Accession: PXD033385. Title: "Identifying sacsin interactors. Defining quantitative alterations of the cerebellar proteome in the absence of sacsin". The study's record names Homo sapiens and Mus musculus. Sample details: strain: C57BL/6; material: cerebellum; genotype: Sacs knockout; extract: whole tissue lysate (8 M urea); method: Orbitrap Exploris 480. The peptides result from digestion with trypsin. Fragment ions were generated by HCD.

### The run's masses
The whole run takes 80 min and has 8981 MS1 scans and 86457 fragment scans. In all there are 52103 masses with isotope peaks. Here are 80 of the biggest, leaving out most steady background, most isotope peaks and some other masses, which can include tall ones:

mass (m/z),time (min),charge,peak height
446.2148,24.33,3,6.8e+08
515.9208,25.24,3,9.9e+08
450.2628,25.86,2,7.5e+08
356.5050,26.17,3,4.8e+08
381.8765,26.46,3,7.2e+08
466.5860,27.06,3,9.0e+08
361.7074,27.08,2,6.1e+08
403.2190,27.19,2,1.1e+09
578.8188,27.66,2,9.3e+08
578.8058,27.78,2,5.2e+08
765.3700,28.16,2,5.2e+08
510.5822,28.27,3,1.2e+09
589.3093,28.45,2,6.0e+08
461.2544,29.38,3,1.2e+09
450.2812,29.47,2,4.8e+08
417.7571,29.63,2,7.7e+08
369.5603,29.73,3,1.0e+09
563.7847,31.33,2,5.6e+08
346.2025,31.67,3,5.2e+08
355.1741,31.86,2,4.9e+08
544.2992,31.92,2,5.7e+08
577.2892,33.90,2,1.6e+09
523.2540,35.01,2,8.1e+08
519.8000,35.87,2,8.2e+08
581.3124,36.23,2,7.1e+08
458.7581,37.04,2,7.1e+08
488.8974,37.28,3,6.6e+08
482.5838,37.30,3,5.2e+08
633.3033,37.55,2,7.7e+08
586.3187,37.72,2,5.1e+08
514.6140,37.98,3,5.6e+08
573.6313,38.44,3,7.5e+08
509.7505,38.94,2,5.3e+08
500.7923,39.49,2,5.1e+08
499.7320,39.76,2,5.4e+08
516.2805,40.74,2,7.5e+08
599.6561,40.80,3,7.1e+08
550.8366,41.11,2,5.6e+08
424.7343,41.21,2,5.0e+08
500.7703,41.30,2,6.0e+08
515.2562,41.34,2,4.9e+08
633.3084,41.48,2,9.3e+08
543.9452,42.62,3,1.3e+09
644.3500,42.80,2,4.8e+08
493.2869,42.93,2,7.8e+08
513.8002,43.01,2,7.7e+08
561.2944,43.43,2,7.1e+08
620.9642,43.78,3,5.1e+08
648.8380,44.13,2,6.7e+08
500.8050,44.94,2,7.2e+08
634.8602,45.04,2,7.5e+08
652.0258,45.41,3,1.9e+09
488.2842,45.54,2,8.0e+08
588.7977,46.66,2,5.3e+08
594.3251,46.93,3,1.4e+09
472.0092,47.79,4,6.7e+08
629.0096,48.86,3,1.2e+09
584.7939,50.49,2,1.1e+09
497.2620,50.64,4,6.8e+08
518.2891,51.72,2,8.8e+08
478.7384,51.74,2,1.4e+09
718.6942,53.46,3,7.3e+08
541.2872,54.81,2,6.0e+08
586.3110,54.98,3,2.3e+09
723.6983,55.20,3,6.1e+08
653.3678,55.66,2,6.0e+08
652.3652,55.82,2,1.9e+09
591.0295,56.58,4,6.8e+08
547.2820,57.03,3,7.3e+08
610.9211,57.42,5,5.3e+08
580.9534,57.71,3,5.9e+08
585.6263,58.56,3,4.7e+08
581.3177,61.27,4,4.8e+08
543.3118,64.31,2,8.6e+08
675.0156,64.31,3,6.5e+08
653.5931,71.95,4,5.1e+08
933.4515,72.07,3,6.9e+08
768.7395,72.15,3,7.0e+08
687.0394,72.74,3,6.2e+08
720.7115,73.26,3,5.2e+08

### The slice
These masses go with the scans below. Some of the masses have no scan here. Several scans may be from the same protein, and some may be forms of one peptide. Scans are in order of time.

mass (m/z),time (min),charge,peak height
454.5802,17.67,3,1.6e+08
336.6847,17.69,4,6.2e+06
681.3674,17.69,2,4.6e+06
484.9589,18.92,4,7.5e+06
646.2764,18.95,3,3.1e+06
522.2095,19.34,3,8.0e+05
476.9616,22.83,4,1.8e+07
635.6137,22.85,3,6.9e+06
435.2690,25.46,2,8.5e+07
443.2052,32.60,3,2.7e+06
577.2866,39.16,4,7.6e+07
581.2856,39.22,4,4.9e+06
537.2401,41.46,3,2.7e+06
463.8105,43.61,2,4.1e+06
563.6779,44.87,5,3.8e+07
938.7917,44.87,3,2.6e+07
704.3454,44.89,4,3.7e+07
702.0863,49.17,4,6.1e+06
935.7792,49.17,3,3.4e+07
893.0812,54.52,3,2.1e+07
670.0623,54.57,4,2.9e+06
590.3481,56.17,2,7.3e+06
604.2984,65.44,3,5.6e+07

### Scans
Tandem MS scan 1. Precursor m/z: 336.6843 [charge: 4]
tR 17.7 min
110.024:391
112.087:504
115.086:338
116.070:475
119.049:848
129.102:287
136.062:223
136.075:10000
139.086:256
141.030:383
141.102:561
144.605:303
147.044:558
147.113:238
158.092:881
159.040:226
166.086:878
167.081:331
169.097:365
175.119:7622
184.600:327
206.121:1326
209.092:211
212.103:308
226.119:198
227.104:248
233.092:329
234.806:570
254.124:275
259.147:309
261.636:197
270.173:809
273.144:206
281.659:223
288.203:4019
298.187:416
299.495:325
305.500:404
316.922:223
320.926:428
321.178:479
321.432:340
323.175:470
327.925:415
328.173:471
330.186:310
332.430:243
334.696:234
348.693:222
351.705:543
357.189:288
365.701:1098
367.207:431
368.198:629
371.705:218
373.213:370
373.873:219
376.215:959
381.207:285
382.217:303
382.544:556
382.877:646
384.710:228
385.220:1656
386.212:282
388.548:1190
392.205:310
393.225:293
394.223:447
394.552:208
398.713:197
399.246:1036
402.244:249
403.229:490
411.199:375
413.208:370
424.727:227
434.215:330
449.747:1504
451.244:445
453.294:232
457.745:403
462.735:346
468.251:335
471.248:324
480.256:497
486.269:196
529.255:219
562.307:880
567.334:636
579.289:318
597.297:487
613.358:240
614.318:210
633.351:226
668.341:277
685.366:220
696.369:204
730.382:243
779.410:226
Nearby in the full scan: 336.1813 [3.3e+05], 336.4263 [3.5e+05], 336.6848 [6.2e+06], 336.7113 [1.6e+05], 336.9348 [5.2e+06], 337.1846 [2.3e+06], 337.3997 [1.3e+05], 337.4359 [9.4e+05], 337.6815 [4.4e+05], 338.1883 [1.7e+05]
Plausible peptides:
- YNRKPAET[Dehydrated]NLR (0.55)
- YNRKPAE[Dehydrated]TNLR (0.35)
Localization is not certain.
Source protein: Glutamine synthetase (Glul, P15105)
Identified fragments (best match): immonium R-NH3 (112.087); immonium Y (136.075); int. PA-CO (141.102); y2++ (144.605); y1-NH3 (158.092); int. PA (169.097); y1 (175.119); b4-NH3++ (273.144); b4++ (281.659); y2 (288.203); b5-H2O++ (321.178); b5++ (330.186); p-NH3++++ (332.430); b6-NH3++ (357.189); b6++ (365.701); y3-NH3 (385.220); y10+++ (394.223); int. NRK (399.246); y3 (402.244); b3 (434.215); int. RKPA (453.294); b8-H2O++ (462.735); y4-NH3 (468.251); b4 (562.307); y5-NH3 (597.297); y5 (614.318); y6-NH3 (668.341); y6 (685.366)

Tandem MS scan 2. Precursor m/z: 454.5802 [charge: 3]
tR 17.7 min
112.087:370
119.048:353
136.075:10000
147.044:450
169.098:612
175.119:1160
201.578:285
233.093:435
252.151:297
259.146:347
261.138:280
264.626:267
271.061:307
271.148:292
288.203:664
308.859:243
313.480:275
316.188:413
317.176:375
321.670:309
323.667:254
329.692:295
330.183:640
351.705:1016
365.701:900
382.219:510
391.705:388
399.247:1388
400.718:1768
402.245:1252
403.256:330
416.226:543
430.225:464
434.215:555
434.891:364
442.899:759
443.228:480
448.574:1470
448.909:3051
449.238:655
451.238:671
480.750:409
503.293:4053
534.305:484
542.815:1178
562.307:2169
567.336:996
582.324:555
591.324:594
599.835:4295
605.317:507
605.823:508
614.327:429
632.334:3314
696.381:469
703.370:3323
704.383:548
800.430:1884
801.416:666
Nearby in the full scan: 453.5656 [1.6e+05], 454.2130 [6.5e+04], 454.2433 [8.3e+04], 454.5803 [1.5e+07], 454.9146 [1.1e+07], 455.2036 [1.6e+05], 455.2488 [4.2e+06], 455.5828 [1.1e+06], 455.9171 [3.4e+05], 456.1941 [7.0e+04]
Plausible peptides:
- YNRKPAETNLR (0.99)
Source protein: Glutamine synthetase (Glul, P15105)
Identified fragments: immonium R-NH3 (112.087); immonium Y (136.075); int. PA (169.098); y1 (175.119); y4++ (252.151); int. NR (271.148); y2 (288.203); b5-NH3++ (321.670); b5++ (330.183); b6++ (365.701); y7-H2O++ (391.705); int. NRK (399.247); y7++ (400.718); y3 (402.245); b7++ (430.225); b3 (434.215); p-H2O+++ (448.574); p-NH3+++ (448.909); b8++ (480.750); y4 (503.293); y9-NH3++ (534.305); y9++ (542.815); b4 (562.307); y10-NH3++ (591.324); y10++ (599.835); y5-H2O (614.327); y5 (632.334); y6 (703.370); y7 (800.430)

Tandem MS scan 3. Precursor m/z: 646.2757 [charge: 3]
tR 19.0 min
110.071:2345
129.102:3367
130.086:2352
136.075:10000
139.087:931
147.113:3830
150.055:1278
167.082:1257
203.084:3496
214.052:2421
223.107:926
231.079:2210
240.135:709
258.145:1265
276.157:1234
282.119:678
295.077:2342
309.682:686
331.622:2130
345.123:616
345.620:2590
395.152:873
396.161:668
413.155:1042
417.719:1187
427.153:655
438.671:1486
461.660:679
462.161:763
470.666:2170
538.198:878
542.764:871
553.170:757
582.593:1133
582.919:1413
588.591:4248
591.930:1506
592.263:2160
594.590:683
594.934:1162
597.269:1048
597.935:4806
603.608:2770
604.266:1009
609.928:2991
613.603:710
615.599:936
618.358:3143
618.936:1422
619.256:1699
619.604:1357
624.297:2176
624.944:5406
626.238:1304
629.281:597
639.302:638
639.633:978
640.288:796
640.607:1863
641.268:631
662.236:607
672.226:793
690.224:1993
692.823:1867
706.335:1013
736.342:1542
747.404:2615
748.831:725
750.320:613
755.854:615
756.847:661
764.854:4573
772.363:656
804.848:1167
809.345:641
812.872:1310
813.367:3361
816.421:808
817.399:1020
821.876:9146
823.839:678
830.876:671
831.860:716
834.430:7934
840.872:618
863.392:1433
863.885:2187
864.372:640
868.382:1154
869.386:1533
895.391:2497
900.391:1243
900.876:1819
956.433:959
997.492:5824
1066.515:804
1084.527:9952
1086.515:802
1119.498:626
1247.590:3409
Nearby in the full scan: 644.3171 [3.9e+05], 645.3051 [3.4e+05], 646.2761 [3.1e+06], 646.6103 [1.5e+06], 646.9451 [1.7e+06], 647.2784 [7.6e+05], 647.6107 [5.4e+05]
Plausible peptides:
- M[Oxidation]M[Oxidation]NGSHYSYSESRVEK (0.99)
Source protein: Parkinson disease protein 7 homolog (Park7, Q99LX0)
Identified fragments: immonium H (110.071); y1-H2O (129.102); y1-NH3 (130.086); immonium Y (136.075); y1 (147.113); b2-CH4SO (231.079); y2-H2O (258.145); y2 (276.157); int. GSH (282.119); b2 (295.077); y5++ (309.682); b3-CH4SO (345.123); b6++ (345.620); int. NGSH (396.161); y7++ (417.719); b7++ (427.153); b8-H2O++ (461.660); b8-NH3++ (462.161); b8++ (470.666); y9++ (542.764); b5 (553.170); y5 (618.358); y10++ (624.297); p-CH4SO+++ (624.944); b6-CH4SO (626.238); p-NH3+++ (640.607); a6 (662.236); b6-H2O (672.226); b6 (690.224); y11++ (692.823); y12++ (736.342); y6 (747.404); y13-H2O++ (755.854); y13++ (764.854); y14-H2O++ (812.872); y14-NH3++ (813.367); y7-H2O (816.421); y7-NH3 (817.399); y14++ (821.876); y7 (834.430); y15-CH4SO++ (863.392); y15++ (895.391); y8 (997.492); y9-H2O (1066.515); y9 (1084.527); y10 (1247.590)

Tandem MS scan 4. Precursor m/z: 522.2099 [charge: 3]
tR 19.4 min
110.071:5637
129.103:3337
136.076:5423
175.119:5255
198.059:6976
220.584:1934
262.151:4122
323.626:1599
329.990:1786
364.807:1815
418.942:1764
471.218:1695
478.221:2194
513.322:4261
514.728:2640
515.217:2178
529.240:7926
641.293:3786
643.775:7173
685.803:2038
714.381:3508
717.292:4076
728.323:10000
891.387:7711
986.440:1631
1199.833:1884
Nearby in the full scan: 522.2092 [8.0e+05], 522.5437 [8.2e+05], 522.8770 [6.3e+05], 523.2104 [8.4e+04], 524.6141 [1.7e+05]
Plausible peptides:
- MM[Oxidation]NGSHYSYSESR (0.90)
- M[Oxidation]MNGSHYSYSESR (0.10)
Localization is not certain.
Source protein: Parkinson disease protein 7 homolog (Park7, Q99LX0)
Identified fragments (best match): immonium H (110.071); immonium Y (136.076); y1 (175.119); y2 (262.151); y4 (478.221); y8++ (514.728); y5 (641.293); y11++ (643.775); y12++ (717.292); y6 (728.323); y7 (891.387)

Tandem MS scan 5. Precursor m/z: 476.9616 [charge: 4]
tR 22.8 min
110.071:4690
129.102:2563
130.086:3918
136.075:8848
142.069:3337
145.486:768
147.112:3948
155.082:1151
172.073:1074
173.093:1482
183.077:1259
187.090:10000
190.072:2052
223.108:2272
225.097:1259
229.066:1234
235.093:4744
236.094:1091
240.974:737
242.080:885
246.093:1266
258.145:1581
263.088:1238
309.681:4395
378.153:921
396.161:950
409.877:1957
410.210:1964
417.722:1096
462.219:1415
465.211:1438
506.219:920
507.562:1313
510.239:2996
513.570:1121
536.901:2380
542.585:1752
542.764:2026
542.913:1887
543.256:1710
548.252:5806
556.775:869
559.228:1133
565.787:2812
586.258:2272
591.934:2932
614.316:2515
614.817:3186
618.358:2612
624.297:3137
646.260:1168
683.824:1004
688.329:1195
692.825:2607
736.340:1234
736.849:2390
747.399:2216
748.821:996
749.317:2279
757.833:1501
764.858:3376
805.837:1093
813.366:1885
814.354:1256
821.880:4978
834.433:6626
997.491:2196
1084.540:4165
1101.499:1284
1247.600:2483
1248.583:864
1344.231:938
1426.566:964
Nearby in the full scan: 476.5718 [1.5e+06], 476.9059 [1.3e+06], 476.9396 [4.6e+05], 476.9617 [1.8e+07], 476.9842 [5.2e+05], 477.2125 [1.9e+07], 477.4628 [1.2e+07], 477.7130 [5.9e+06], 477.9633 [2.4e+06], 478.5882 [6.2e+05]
Against scan 3, the neutral mass is about 31.99 Da lighter. The peaks in common include that scan's y9, y9++, y10, y10++, y11++, y12++, y13++ and y14++. Moved by the same mass: scan 3's b2 to 263.088.
Plausible peptides:
- MMNGSHYSYSESRVEK (0.99)
Source protein: Parkinson disease protein 7 homolog (Park7, Q99LX0)
Identified fragments: immonium H (110.071); y1-H2O (129.102); y1-NH3 (130.086); immonium Y (136.075); y1 (147.112); int. NG (172.073); int. SH (225.097); a2 (235.093); int. MN (246.093); y2-H2O (258.145); b2 (263.088); y5++ (309.681); int. NGSH (396.161); y7++ (417.722); y11+++ (462.219); y13+++ (510.239); y9++ (542.764); y14+++ (548.252); y15+++ (591.934); y5 (618.358); y10++ (624.297); y11-H2O++ (683.824); y11++ (692.825); y12++ (736.340); y6 (747.399); y13++ (764.858); y14-NH3++ (813.366); y14++ (821.880); y7 (834.433); y8 (997.491); y9 (1084.540); y10 (1247.600)

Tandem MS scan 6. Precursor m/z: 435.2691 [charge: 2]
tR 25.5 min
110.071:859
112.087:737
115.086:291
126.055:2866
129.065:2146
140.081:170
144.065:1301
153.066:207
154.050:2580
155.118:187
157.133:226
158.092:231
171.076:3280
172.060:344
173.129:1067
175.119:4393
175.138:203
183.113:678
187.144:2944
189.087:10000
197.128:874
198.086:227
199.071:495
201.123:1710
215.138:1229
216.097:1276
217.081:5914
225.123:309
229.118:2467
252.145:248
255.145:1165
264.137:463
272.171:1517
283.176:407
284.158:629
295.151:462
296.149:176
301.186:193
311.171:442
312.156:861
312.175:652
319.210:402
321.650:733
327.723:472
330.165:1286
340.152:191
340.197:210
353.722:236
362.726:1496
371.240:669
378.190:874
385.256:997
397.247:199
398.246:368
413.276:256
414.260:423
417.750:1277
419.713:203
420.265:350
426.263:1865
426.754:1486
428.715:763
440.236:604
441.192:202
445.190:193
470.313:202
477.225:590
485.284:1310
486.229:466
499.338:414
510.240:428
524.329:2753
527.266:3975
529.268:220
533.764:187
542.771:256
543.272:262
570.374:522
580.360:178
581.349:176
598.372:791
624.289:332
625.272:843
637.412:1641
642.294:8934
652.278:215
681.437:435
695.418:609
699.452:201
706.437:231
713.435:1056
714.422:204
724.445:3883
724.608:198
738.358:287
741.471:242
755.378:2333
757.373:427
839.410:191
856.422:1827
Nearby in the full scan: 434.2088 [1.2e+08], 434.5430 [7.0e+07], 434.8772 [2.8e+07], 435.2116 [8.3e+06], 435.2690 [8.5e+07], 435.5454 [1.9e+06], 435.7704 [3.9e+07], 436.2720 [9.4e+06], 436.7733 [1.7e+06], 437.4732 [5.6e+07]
Plausible peptides:
- GASIRIPR (0.95)
Source protein: Glutamine synthetase (Glul, P15105)
Identified fragments: immonium R-NH3 (112.087); b2 (129.065); y1-NH3 (158.092); y1 (175.119); b3-H2O (198.086); b3 (216.097); y2-NH3 (255.145); y2 (272.171); b4-H2O (311.171); y5-NH3++ (319.210); y5++ (327.723); y6-NH3++ (362.726); y6++ (371.240); y3 (385.256); y7-NH3++ (398.246); p-H2O++ (426.263); p-NH3++ (426.754); b5 (485.284); y4-NH3 (524.329); a6 (570.374); b6-H2O (580.360); b6 (598.372); y5-NH3 (637.412); b7 (695.418); y6-NH3 (724.445); y6 (741.471)
Probably co-isolated: SELDTIDSQHR [z=3] - b2 (217.081); y2 (312.175); b3 (330.165); y3 (440.236); b4 (445.190); y4 (527.266); y5 (642.294); y6 (755.378); y7 (856.422)

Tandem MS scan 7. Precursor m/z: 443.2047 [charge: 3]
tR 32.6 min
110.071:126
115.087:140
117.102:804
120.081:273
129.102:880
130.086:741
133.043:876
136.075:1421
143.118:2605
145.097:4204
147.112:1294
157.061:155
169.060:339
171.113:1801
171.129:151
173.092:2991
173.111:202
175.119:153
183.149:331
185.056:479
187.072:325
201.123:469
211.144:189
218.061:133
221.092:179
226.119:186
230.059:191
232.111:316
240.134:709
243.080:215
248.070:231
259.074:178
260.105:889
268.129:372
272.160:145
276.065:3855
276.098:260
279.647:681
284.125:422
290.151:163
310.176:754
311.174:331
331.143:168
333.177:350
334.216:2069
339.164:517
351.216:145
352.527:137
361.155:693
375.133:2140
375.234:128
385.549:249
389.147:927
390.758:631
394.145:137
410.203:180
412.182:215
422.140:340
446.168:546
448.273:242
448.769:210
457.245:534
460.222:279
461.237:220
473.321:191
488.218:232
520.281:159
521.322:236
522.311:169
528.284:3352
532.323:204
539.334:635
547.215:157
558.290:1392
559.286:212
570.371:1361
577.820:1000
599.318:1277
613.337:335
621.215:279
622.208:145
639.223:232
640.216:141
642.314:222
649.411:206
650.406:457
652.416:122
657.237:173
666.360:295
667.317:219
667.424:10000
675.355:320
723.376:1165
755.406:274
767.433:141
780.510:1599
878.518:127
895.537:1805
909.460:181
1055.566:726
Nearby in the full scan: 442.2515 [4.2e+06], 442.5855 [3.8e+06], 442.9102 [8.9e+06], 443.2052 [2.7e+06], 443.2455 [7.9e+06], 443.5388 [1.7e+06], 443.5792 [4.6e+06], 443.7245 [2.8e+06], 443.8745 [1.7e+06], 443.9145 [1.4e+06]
Plausible peptides:
- QM[Oxidation]YMSLPQGEK (0.60)
- QMYM[Oxidation]SLPQGEK (0.30)
Localization is not certain.
Source protein: Glutamine synthetase (Glul, P15105)
Identified fragments (best match): y1-H2O (129.102); y1-NH3 (130.086); immonium Y (136.075); y1 (147.112); b2-NH3 (259.074); b2 (276.098); y5++ (279.647); y3 (333.177); b3-NH3 (422.140); y4 (461.237); y5 (558.290); b5-H2O (639.223); b5-NH3 (640.216); b5 (657.237)
Probably co-isolated: TAVC[Carbamidomethyl]DIPPRGLK [z=3] - b2 (173.092); b3 (272.160); y4 (473.321); b5 (547.215); y5 (570.371); y6 (667.424); y7 (780.510); y8 (895.537); y9 (1055.566)

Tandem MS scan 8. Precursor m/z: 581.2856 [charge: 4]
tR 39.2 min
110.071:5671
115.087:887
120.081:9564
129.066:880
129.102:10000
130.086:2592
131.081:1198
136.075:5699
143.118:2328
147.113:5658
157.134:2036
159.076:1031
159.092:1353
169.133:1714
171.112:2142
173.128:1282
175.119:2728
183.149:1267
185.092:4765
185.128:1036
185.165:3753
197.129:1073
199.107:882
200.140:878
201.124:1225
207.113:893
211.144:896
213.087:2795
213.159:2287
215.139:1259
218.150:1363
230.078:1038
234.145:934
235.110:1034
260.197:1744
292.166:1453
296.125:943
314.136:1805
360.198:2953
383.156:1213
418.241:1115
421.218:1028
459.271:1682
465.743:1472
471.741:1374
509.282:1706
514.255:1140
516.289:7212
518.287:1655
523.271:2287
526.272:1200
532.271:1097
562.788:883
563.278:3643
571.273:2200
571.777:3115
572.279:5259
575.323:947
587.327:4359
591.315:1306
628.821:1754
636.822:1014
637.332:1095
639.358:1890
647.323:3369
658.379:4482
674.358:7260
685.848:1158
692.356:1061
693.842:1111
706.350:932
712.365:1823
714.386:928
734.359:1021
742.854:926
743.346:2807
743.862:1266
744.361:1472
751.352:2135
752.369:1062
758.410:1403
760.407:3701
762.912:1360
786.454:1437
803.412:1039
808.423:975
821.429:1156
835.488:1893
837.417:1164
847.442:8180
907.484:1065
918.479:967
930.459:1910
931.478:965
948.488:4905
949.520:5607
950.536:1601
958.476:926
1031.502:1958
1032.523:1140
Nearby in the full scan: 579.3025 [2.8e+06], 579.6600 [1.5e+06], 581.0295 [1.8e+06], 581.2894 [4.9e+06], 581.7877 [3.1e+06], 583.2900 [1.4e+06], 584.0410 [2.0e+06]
Plausible peptides: unknown

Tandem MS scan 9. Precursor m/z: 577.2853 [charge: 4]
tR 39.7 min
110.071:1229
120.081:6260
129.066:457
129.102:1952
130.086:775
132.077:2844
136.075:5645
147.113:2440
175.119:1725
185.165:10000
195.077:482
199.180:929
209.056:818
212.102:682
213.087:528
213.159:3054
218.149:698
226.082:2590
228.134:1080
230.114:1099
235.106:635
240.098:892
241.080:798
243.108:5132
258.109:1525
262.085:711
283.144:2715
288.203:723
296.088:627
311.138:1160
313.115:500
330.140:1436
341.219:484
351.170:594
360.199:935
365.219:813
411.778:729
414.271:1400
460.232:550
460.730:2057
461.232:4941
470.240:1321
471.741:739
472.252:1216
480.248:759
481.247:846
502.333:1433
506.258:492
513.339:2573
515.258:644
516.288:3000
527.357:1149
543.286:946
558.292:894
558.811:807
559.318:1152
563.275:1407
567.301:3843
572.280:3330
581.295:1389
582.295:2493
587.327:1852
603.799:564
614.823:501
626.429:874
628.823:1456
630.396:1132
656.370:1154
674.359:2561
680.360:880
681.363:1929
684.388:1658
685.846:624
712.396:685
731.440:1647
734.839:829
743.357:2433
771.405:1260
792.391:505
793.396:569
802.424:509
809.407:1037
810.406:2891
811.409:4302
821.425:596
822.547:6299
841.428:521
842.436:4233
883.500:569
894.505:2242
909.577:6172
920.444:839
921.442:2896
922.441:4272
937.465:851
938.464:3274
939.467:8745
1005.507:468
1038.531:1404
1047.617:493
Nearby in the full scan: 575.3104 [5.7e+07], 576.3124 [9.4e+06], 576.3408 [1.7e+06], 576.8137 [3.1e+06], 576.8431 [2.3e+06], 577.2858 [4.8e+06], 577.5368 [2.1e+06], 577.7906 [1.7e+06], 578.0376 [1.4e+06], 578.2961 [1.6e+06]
Plausible peptides:
- RLTGFHETSNINDFSAGVANR (0.99)
Source protein: Glutamine synthetase (Glul, P15105)
Identified fragments: immonium H (110.071); immonium F (120.081); y1 (175.119); y3 (360.199); b8++ (471.741); b9-H2O++ (506.258); b9++ (515.258); y5 (516.288); b10-H2O++ (563.275); b10++ (572.280); y11++ (582.295); y6 (587.327); b11++ (628.823); y7 (674.359); b12++ (685.846); b6 (712.396); b13-NH3++ (734.839); b13++ (743.357); y8 (821.425); b7 (841.428)

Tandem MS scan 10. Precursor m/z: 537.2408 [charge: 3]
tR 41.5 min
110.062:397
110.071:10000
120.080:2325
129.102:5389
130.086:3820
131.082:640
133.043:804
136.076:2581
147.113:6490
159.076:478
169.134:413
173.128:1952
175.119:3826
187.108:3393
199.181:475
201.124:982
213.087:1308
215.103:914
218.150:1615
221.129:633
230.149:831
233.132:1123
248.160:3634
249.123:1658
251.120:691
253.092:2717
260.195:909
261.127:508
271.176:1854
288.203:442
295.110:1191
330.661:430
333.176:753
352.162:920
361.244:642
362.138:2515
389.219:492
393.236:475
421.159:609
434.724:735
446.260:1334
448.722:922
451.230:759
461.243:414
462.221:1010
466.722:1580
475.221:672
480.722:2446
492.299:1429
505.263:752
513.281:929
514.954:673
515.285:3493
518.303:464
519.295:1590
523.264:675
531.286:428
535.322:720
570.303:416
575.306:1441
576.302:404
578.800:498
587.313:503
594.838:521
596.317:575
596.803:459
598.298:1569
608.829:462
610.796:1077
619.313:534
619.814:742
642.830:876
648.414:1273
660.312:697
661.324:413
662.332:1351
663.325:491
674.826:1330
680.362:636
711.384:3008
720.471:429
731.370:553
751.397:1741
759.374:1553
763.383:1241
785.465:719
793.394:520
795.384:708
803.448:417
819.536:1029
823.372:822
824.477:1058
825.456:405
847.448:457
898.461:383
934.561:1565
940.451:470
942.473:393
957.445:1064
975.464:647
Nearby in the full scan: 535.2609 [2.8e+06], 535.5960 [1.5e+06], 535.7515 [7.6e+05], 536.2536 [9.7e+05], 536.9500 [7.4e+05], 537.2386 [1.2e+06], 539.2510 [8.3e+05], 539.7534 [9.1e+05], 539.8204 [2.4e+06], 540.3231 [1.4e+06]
Plausible peptides:
- DVM[Oxidation]IC[Carbamidomethyl]PDTSLEDAK (0.99)
Source protein: Parkinson disease protein 7 homolog (Park7, Q99LX0)
Identified fragments: y1-H2O (129.102); y1-NH3 (130.086); immonium C(cam) (133.043); y1 (147.113); a2 (187.108); y2-NH3 (201.124); b2 (215.103); y2 (218.150); y3 (333.176); b3 (362.138); int. M[Oxidation]IC[Carbamidomethyl] (421.159); y4 (462.221); b4 (475.221); y5 (575.306); y6 (662.332); y7 (763.383); y9-H2O (957.445); y9 (975.464)
Probably co-isolated: HDVVFLITK [z=2] - y2 (248.160); b2 (253.092); b3 (352.162); y3 (361.244); b4 (451.230); b5 (598.298); b6 (711.384); y7 (819.536); y8 (934.561)

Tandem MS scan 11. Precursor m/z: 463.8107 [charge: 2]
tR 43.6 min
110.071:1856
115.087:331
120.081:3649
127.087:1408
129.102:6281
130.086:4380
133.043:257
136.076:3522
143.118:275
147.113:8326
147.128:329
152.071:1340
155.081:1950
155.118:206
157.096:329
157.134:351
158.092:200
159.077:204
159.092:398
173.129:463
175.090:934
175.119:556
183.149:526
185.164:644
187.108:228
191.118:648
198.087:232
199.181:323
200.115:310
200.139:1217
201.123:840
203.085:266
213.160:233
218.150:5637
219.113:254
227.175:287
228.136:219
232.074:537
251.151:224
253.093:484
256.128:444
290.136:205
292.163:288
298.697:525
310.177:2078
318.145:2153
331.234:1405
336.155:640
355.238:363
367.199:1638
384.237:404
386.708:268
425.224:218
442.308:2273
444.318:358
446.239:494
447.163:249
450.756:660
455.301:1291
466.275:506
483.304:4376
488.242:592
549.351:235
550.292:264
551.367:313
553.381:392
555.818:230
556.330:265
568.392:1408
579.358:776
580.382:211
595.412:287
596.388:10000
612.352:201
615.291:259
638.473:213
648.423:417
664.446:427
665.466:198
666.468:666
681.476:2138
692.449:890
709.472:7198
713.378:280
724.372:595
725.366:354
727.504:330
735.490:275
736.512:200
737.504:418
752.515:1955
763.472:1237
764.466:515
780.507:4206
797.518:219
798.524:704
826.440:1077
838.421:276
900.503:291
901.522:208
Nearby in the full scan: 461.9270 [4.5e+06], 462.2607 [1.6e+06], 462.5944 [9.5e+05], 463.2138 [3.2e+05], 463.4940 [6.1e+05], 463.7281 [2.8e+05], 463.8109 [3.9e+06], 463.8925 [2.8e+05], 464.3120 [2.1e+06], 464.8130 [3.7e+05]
Plausible peptides:
- [Carbamyl]-RALVILAK (0.85)
Source protein: Parkinson disease protein 7 homolog (Park7, Q99LX0)
Identified fragments: y1-H2O (129.102); y1-NH3 (130.086); y1 (147.113); int. LV-CO (185.164); int. IL-CO (199.181); b1 (200.115); y2-H2O (200.139); y2-NH3 (201.123); int. LV (213.160); y2 (218.150); int. IL (227.175); b5++ (298.697); y3 (331.234); b6++ (355.238); b3 (384.237); y4 (444.318); p-NH3++ (455.301); b4-NH3 (466.275); b4 (483.304); a5 (568.392); b5-NH3 (579.358); b5 (596.388); a6 (681.476); b6-NH3 (692.449); b6 (709.472); y7 (727.504); a7 (752.515); b7 (780.507)

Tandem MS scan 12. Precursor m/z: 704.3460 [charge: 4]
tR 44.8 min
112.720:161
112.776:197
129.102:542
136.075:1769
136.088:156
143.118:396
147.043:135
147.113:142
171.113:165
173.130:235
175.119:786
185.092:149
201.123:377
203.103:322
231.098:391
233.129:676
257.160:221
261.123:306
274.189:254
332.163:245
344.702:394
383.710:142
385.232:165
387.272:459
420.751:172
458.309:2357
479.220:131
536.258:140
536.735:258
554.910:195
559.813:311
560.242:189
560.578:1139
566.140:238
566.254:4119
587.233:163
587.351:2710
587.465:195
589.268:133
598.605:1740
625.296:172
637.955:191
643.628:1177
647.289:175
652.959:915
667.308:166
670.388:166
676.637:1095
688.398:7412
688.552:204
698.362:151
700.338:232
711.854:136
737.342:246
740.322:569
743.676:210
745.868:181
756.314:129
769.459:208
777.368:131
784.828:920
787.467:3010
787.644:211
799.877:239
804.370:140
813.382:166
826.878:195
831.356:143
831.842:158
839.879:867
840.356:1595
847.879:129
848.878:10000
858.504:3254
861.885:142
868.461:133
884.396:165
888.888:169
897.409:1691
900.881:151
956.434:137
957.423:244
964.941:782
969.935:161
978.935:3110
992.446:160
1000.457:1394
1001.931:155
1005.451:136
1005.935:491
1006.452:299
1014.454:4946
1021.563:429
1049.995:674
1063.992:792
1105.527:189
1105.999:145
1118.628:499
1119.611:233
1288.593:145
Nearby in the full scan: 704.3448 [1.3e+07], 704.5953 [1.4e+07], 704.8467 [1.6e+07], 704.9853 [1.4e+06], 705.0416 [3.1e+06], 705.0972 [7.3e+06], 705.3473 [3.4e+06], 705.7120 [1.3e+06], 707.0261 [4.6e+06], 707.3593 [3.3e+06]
Plausible peptides:
- KGYFEDRRPSANC[Carbamidomethyl]DPYAVTEAIVR (0.99)
Source protein: Glutamine synthetase (Glul, P15105)
Identified fragments: immonium Y (136.075); int. AV-CO (143.118); int. AV (171.113); int. VT-CO (173.130); y1 (175.119); int. PS (185.092); int. VT (201.123); int. TE-CO (203.103); int. TE (231.098); int. PY-CO (233.129); y2-NH3 (257.160); int. PY (261.123); y2 (274.189); b3-NH3 (332.163); y6++ (344.702); y7-H2O++ (385.232); y3 (387.272); y8-H2O++ (420.751); y4 (458.309); y10++ (559.813); b14+++ (566.254); y5 (587.351); b15+++ (598.605); b5 (625.296); b16+++ (652.959); y6-H2O (670.388); b17+++ (676.637); y6 (688.398); b6 (740.322); y7-H2O (769.459); y7 (787.467); b14-H2O++ (839.879); b14-NH3++ (840.356); b14++ (848.878); y8 (858.504); b15-NH3++ (888.888); b15++ (897.409); b16-H2O++ (969.935); b16++ (978.935); b17-H2O++ (1005.451); b17-NH3++ (1005.935); b17++ (1014.454); y9 (1021.563); b18++ (1063.992); b19-NH3++ (1105.999); y10 (1118.628)

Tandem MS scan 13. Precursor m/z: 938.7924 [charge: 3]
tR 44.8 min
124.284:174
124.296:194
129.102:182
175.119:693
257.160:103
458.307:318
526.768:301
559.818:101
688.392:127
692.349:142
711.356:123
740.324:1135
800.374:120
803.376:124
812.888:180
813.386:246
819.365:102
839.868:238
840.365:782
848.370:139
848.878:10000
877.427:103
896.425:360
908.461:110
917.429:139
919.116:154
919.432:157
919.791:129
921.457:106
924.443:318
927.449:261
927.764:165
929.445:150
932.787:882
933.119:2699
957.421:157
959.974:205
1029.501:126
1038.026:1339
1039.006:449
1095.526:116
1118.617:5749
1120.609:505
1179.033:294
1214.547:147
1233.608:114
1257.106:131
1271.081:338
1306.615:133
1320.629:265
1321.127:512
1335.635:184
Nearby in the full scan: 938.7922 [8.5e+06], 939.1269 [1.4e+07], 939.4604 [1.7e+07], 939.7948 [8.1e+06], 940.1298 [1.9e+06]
Same neutral mass as scan 12, at another charge and at about the same time. The peaks in common include scan 12's b6, b14++, y1, y4, y6, y10 and y10++.
Plausible peptides:
- KGYFEDRRPSANC[Carbamidomethyl]DPYAVTEAIVR (0.99)
Source protein: Glutamine synthetase (Glul, P15105)
Identified fragments: y1 (175.119); y2-NH3 (257.160); y4 (458.307); b8++ (526.768); y10++ (559.818); y6 (688.392); b12++ (711.356); b6 (740.324); b14-H2O++ (839.868); b14-NH3++ (840.365); b14++ (848.878); b7 (896.425); p-H2O+++ (932.787); p-NH3+++ (933.119); y17++ (959.974); y18-NH3++ (1029.501); y18++ (1038.026); y10 (1118.617); b20++ (1179.033); b21++ (1214.547); b22++ (1271.081); y22-NH3++ (1306.615); b23++ (1320.629); b23++ M+1 (1321.127)

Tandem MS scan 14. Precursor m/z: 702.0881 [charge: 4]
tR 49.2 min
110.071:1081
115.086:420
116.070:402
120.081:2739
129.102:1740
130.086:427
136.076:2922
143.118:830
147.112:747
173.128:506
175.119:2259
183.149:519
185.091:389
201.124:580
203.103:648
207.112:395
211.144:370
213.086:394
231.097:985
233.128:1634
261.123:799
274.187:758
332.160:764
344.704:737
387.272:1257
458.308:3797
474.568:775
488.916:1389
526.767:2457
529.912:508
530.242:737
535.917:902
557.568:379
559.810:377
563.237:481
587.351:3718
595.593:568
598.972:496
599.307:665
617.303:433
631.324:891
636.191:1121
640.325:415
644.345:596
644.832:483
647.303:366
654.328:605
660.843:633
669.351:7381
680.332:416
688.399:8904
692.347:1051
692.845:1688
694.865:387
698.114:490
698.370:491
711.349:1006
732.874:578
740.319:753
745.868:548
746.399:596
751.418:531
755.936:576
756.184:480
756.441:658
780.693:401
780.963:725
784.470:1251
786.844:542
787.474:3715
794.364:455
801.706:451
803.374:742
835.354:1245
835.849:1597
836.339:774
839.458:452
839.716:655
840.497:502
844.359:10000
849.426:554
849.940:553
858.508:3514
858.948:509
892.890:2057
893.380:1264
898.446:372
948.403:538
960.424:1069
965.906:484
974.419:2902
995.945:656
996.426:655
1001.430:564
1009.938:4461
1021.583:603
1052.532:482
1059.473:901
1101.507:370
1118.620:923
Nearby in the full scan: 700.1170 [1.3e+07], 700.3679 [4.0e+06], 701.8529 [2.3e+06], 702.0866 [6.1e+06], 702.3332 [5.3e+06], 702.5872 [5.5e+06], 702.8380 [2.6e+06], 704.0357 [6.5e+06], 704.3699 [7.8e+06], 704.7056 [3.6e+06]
Relative to scan 12, the neutral mass is about 9.03 Da lighter. Shared peaks include that scan's y4, y5, y6, y6++, y7, y8, y10 and y10++. Shifted by that mass, divided by the ion's charge: that scan's b14++ to 844.359, b14+++ to 563.237, b15++ to 892.890, b15+++ to 595.593, b16++ to 974.419.
Plausible peptides:
- KGYFEDRRPSANC[Trioxidation]DPYAVTEAIVR (0.90)
Source protein: Glutamine synthetase (Glul, P15105)
Identified fragments: immonium F (120.081); immonium Y (136.076); int. VT-CO (173.128); y1 (175.119); int. PS (185.091); int. VT (201.124); int. TE-CO (203.103); int. DP (213.086); int. TE (231.097); int. PY-CO (233.128); int. PY (261.123); y2 (274.187); b3-NH3 (332.160); y6++ (344.704); y3 (387.272); y4 (458.308); b12+++ (474.568); b8++ (526.767); y10++ (559.810); b14+++ (563.237); y5 (587.351); b15+++ (595.593); int. PSANC[Trioxidation]D (636.191); b11++ (654.328); y6 (688.399); b12++ (711.349); b6 (740.319); b13++ (786.844); y7 (787.474); b14-H2O++ (835.354); b14-NH3++ (835.849); y8-H2O (840.497); b14++ (844.359); y8 (858.508); b15++ (892.890); b16-NH3++ (965.906); b16++ (974.419); b17-NH3++ (1001.430); b17++ (1009.938); b8 (1052.532); b18++ (1059.473); y10 (1118.620)

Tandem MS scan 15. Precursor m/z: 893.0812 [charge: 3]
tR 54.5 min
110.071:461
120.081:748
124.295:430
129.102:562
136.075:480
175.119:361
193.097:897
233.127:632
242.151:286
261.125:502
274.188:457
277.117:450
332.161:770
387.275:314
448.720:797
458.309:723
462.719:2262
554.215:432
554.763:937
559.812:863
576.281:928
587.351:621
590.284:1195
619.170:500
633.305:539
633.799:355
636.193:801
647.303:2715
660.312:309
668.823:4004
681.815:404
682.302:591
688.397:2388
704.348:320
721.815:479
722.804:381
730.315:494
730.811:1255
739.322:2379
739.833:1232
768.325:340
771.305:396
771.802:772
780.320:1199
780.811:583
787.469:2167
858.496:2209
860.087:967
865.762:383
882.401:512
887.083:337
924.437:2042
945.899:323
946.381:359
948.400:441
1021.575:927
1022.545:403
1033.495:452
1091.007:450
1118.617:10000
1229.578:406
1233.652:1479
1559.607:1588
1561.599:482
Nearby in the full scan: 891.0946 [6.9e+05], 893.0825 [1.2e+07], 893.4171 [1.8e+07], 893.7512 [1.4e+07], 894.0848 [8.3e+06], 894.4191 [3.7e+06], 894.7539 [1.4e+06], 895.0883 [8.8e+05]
Compared with scan 14, this peptide measures about 128.10 Da lighter. Shared peaks include that scan's y3, y4, y5, y6, y7, y8, y10 and y10++. Shifted by that mass, divided by the ion's charge: that scan's b8 to 924.437 (b7 here), b8++ to 462.719 (b7++ here), b11++ to 590.284 (b10++ here), b12++ to 647.303 (b11++ here), b13++ to 722.804 (b12++ here).
Plausible peptides:
- GYFEDRRPSANC[Trioxidation]DPYAVTEAIVR (0.90)
Source protein: Glutamine synthetase (Glul, P15105)
Identified fragments: immonium F (120.081); immonium Y (136.075); y1 (175.119); a2 (193.097); int. PY-CO (233.127); int. PY (261.125); y2 (274.188); int. FE (277.117); int. PYA (332.161); y3 (387.275); y4 (458.309); b7++ (462.719); b9++ (554.763); y10++ (559.812); y5 (587.351); b10++ (590.284); int. PSANC[Trioxidation]D (636.193); b11++ (647.303); y6 (688.397); b12++ (722.804); b6 (768.325); b13-H2O++ (771.305); b13-NH3++ (771.802); b13++ (780.320); y7 (787.469); y8 (858.496); p-H2O+++ (887.083); b7 (924.437); b16++ (945.899); y9 (1021.575); y18++ (1033.495); y19++ (1091.007); y10 (1118.617); y11 (1233.652); b13 (1559.607)

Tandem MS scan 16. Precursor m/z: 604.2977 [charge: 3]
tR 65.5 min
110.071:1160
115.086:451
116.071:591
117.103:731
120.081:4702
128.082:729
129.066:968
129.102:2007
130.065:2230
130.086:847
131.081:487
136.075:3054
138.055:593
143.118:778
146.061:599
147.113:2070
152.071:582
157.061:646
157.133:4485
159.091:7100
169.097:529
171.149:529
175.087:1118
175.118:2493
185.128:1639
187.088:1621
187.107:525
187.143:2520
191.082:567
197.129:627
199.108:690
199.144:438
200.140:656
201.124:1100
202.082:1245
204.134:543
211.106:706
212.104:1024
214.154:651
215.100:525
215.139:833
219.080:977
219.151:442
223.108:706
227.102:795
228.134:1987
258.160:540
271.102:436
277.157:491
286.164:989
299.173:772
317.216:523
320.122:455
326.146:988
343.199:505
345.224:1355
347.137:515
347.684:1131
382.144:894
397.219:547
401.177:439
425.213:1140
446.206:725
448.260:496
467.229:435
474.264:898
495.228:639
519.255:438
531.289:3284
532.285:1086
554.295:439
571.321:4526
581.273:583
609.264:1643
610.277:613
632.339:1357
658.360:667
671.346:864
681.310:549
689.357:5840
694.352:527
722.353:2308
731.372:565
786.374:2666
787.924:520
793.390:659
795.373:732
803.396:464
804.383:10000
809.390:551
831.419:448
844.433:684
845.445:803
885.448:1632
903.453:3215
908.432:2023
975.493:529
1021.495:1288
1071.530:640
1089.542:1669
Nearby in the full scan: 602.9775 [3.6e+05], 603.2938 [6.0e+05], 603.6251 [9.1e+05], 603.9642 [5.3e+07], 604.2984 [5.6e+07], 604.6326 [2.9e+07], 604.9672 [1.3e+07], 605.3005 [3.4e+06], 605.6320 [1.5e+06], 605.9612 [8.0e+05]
Plausible peptides:
- VQAM[Oxidation]YIWVDGTGEGLR (0.99)
Source protein: Glutamine synthetase (Glul, P15105)
Identified fragments: immonium Y (136.075); immonium W (159.091); y1 (175.118); int. VD-CO (187.107); a2 (200.140); b2-NH3 (211.106); int. VD (215.100); int. AM[Oxidation] (219.080); b2 (228.134); int. YI (277.157); b3 (299.173); y3 (345.224); int. QAM[Oxidation] (347.137); int. AM[Oxidation]Y (382.144); b4 (446.206); y4 (474.264); int. AM[Oxidation]YI (495.228); y5 (531.289); a5 (581.273); b5 (609.264); y6 (632.339); b6-CH4SO (658.360); y7-H2O (671.346); y7 (689.357); b6 (722.353); y8-H2O (786.374); y8 (804.383); b7-CH4SO (844.433); y9-H2O (885.448); y9 (903.453); b7 (908.432); y10-H2O (1071.530)

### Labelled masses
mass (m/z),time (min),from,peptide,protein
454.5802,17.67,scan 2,YNRKPAETNLR,Glul
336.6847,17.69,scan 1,YNRKPAET[Dehydrated]NLR (site uncertain),Glul
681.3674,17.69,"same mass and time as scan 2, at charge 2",YNRKPAETNLR,Glul
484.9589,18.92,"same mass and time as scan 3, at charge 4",M[Oxidation]M[Oxidation]NGSHYSYSESRVEK,Park7
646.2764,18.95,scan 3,M[Oxidation]M[Oxidation]NGSHYSYSESRVEK,Park7
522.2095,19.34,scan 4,MM[Oxidation]NGSHYSYSESR (site uncertain),Park7
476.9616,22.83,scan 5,MMNGSHYSYSESRVEK,Park7
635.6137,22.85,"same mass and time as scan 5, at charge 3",MMNGSHYSYSESRVEK,Park7
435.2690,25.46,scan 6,GASIRIPR,Glul
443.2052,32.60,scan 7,QM[Oxidation]YMSLPQGEK (site uncertain),Glul
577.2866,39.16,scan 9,RLTGFHETSNINDFSAGVANR,Glul
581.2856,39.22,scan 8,not assigned,-
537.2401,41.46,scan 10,DVM[Oxidation]IC[Carbamidomethyl]PDTSLEDAK,Park7
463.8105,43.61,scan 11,[Carbamyl]-RALVILAK,Park7
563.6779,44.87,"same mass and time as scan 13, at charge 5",KGYFEDRRPSANC[Carbamidomethyl]DPYAVTEAIVR,Glul
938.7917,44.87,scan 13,KGYFEDRRPSANC[Carbamidomethyl]DPYAVTEAIVR,Glul
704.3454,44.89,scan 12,KGYFEDRRPSANC[Carbamidomethyl]DPYAVTEAIVR,Glul
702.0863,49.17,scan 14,KGYFEDRRPSANC[Trioxidation]DPYAVTEAIVR,Glul
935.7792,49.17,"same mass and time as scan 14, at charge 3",KGYFEDRRPSANC[Trioxidation]DPYAVTEAIVR,Glul
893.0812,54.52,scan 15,GYFEDRRPSANC[Trioxidation]DPYAVTEAIVR,Glul
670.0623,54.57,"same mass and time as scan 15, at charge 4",GYFEDRRPSANC[Trioxidation]DPYAVTEAIVR,Glul
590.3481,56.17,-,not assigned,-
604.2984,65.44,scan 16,VQAM[Oxidation]YIWVDGTGEGLR,Glul

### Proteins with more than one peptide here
- Scans 1, 2, 6, 7, 9, 12, 13, 14, 15 and 16: 7 peptides of Glutamine synthetase (Glul, P15105). These scans cover residues 15-41, 104-114, 299-327 and 334-357 of its 373 residues.
- Scans 3, 4, 5, 10 and 11: 4 peptides of Parkinson disease protein 7 homolog (Park7, Q99LX0). These scans cover residues 5-12, 49-62 and 133-148 of its 189 residues.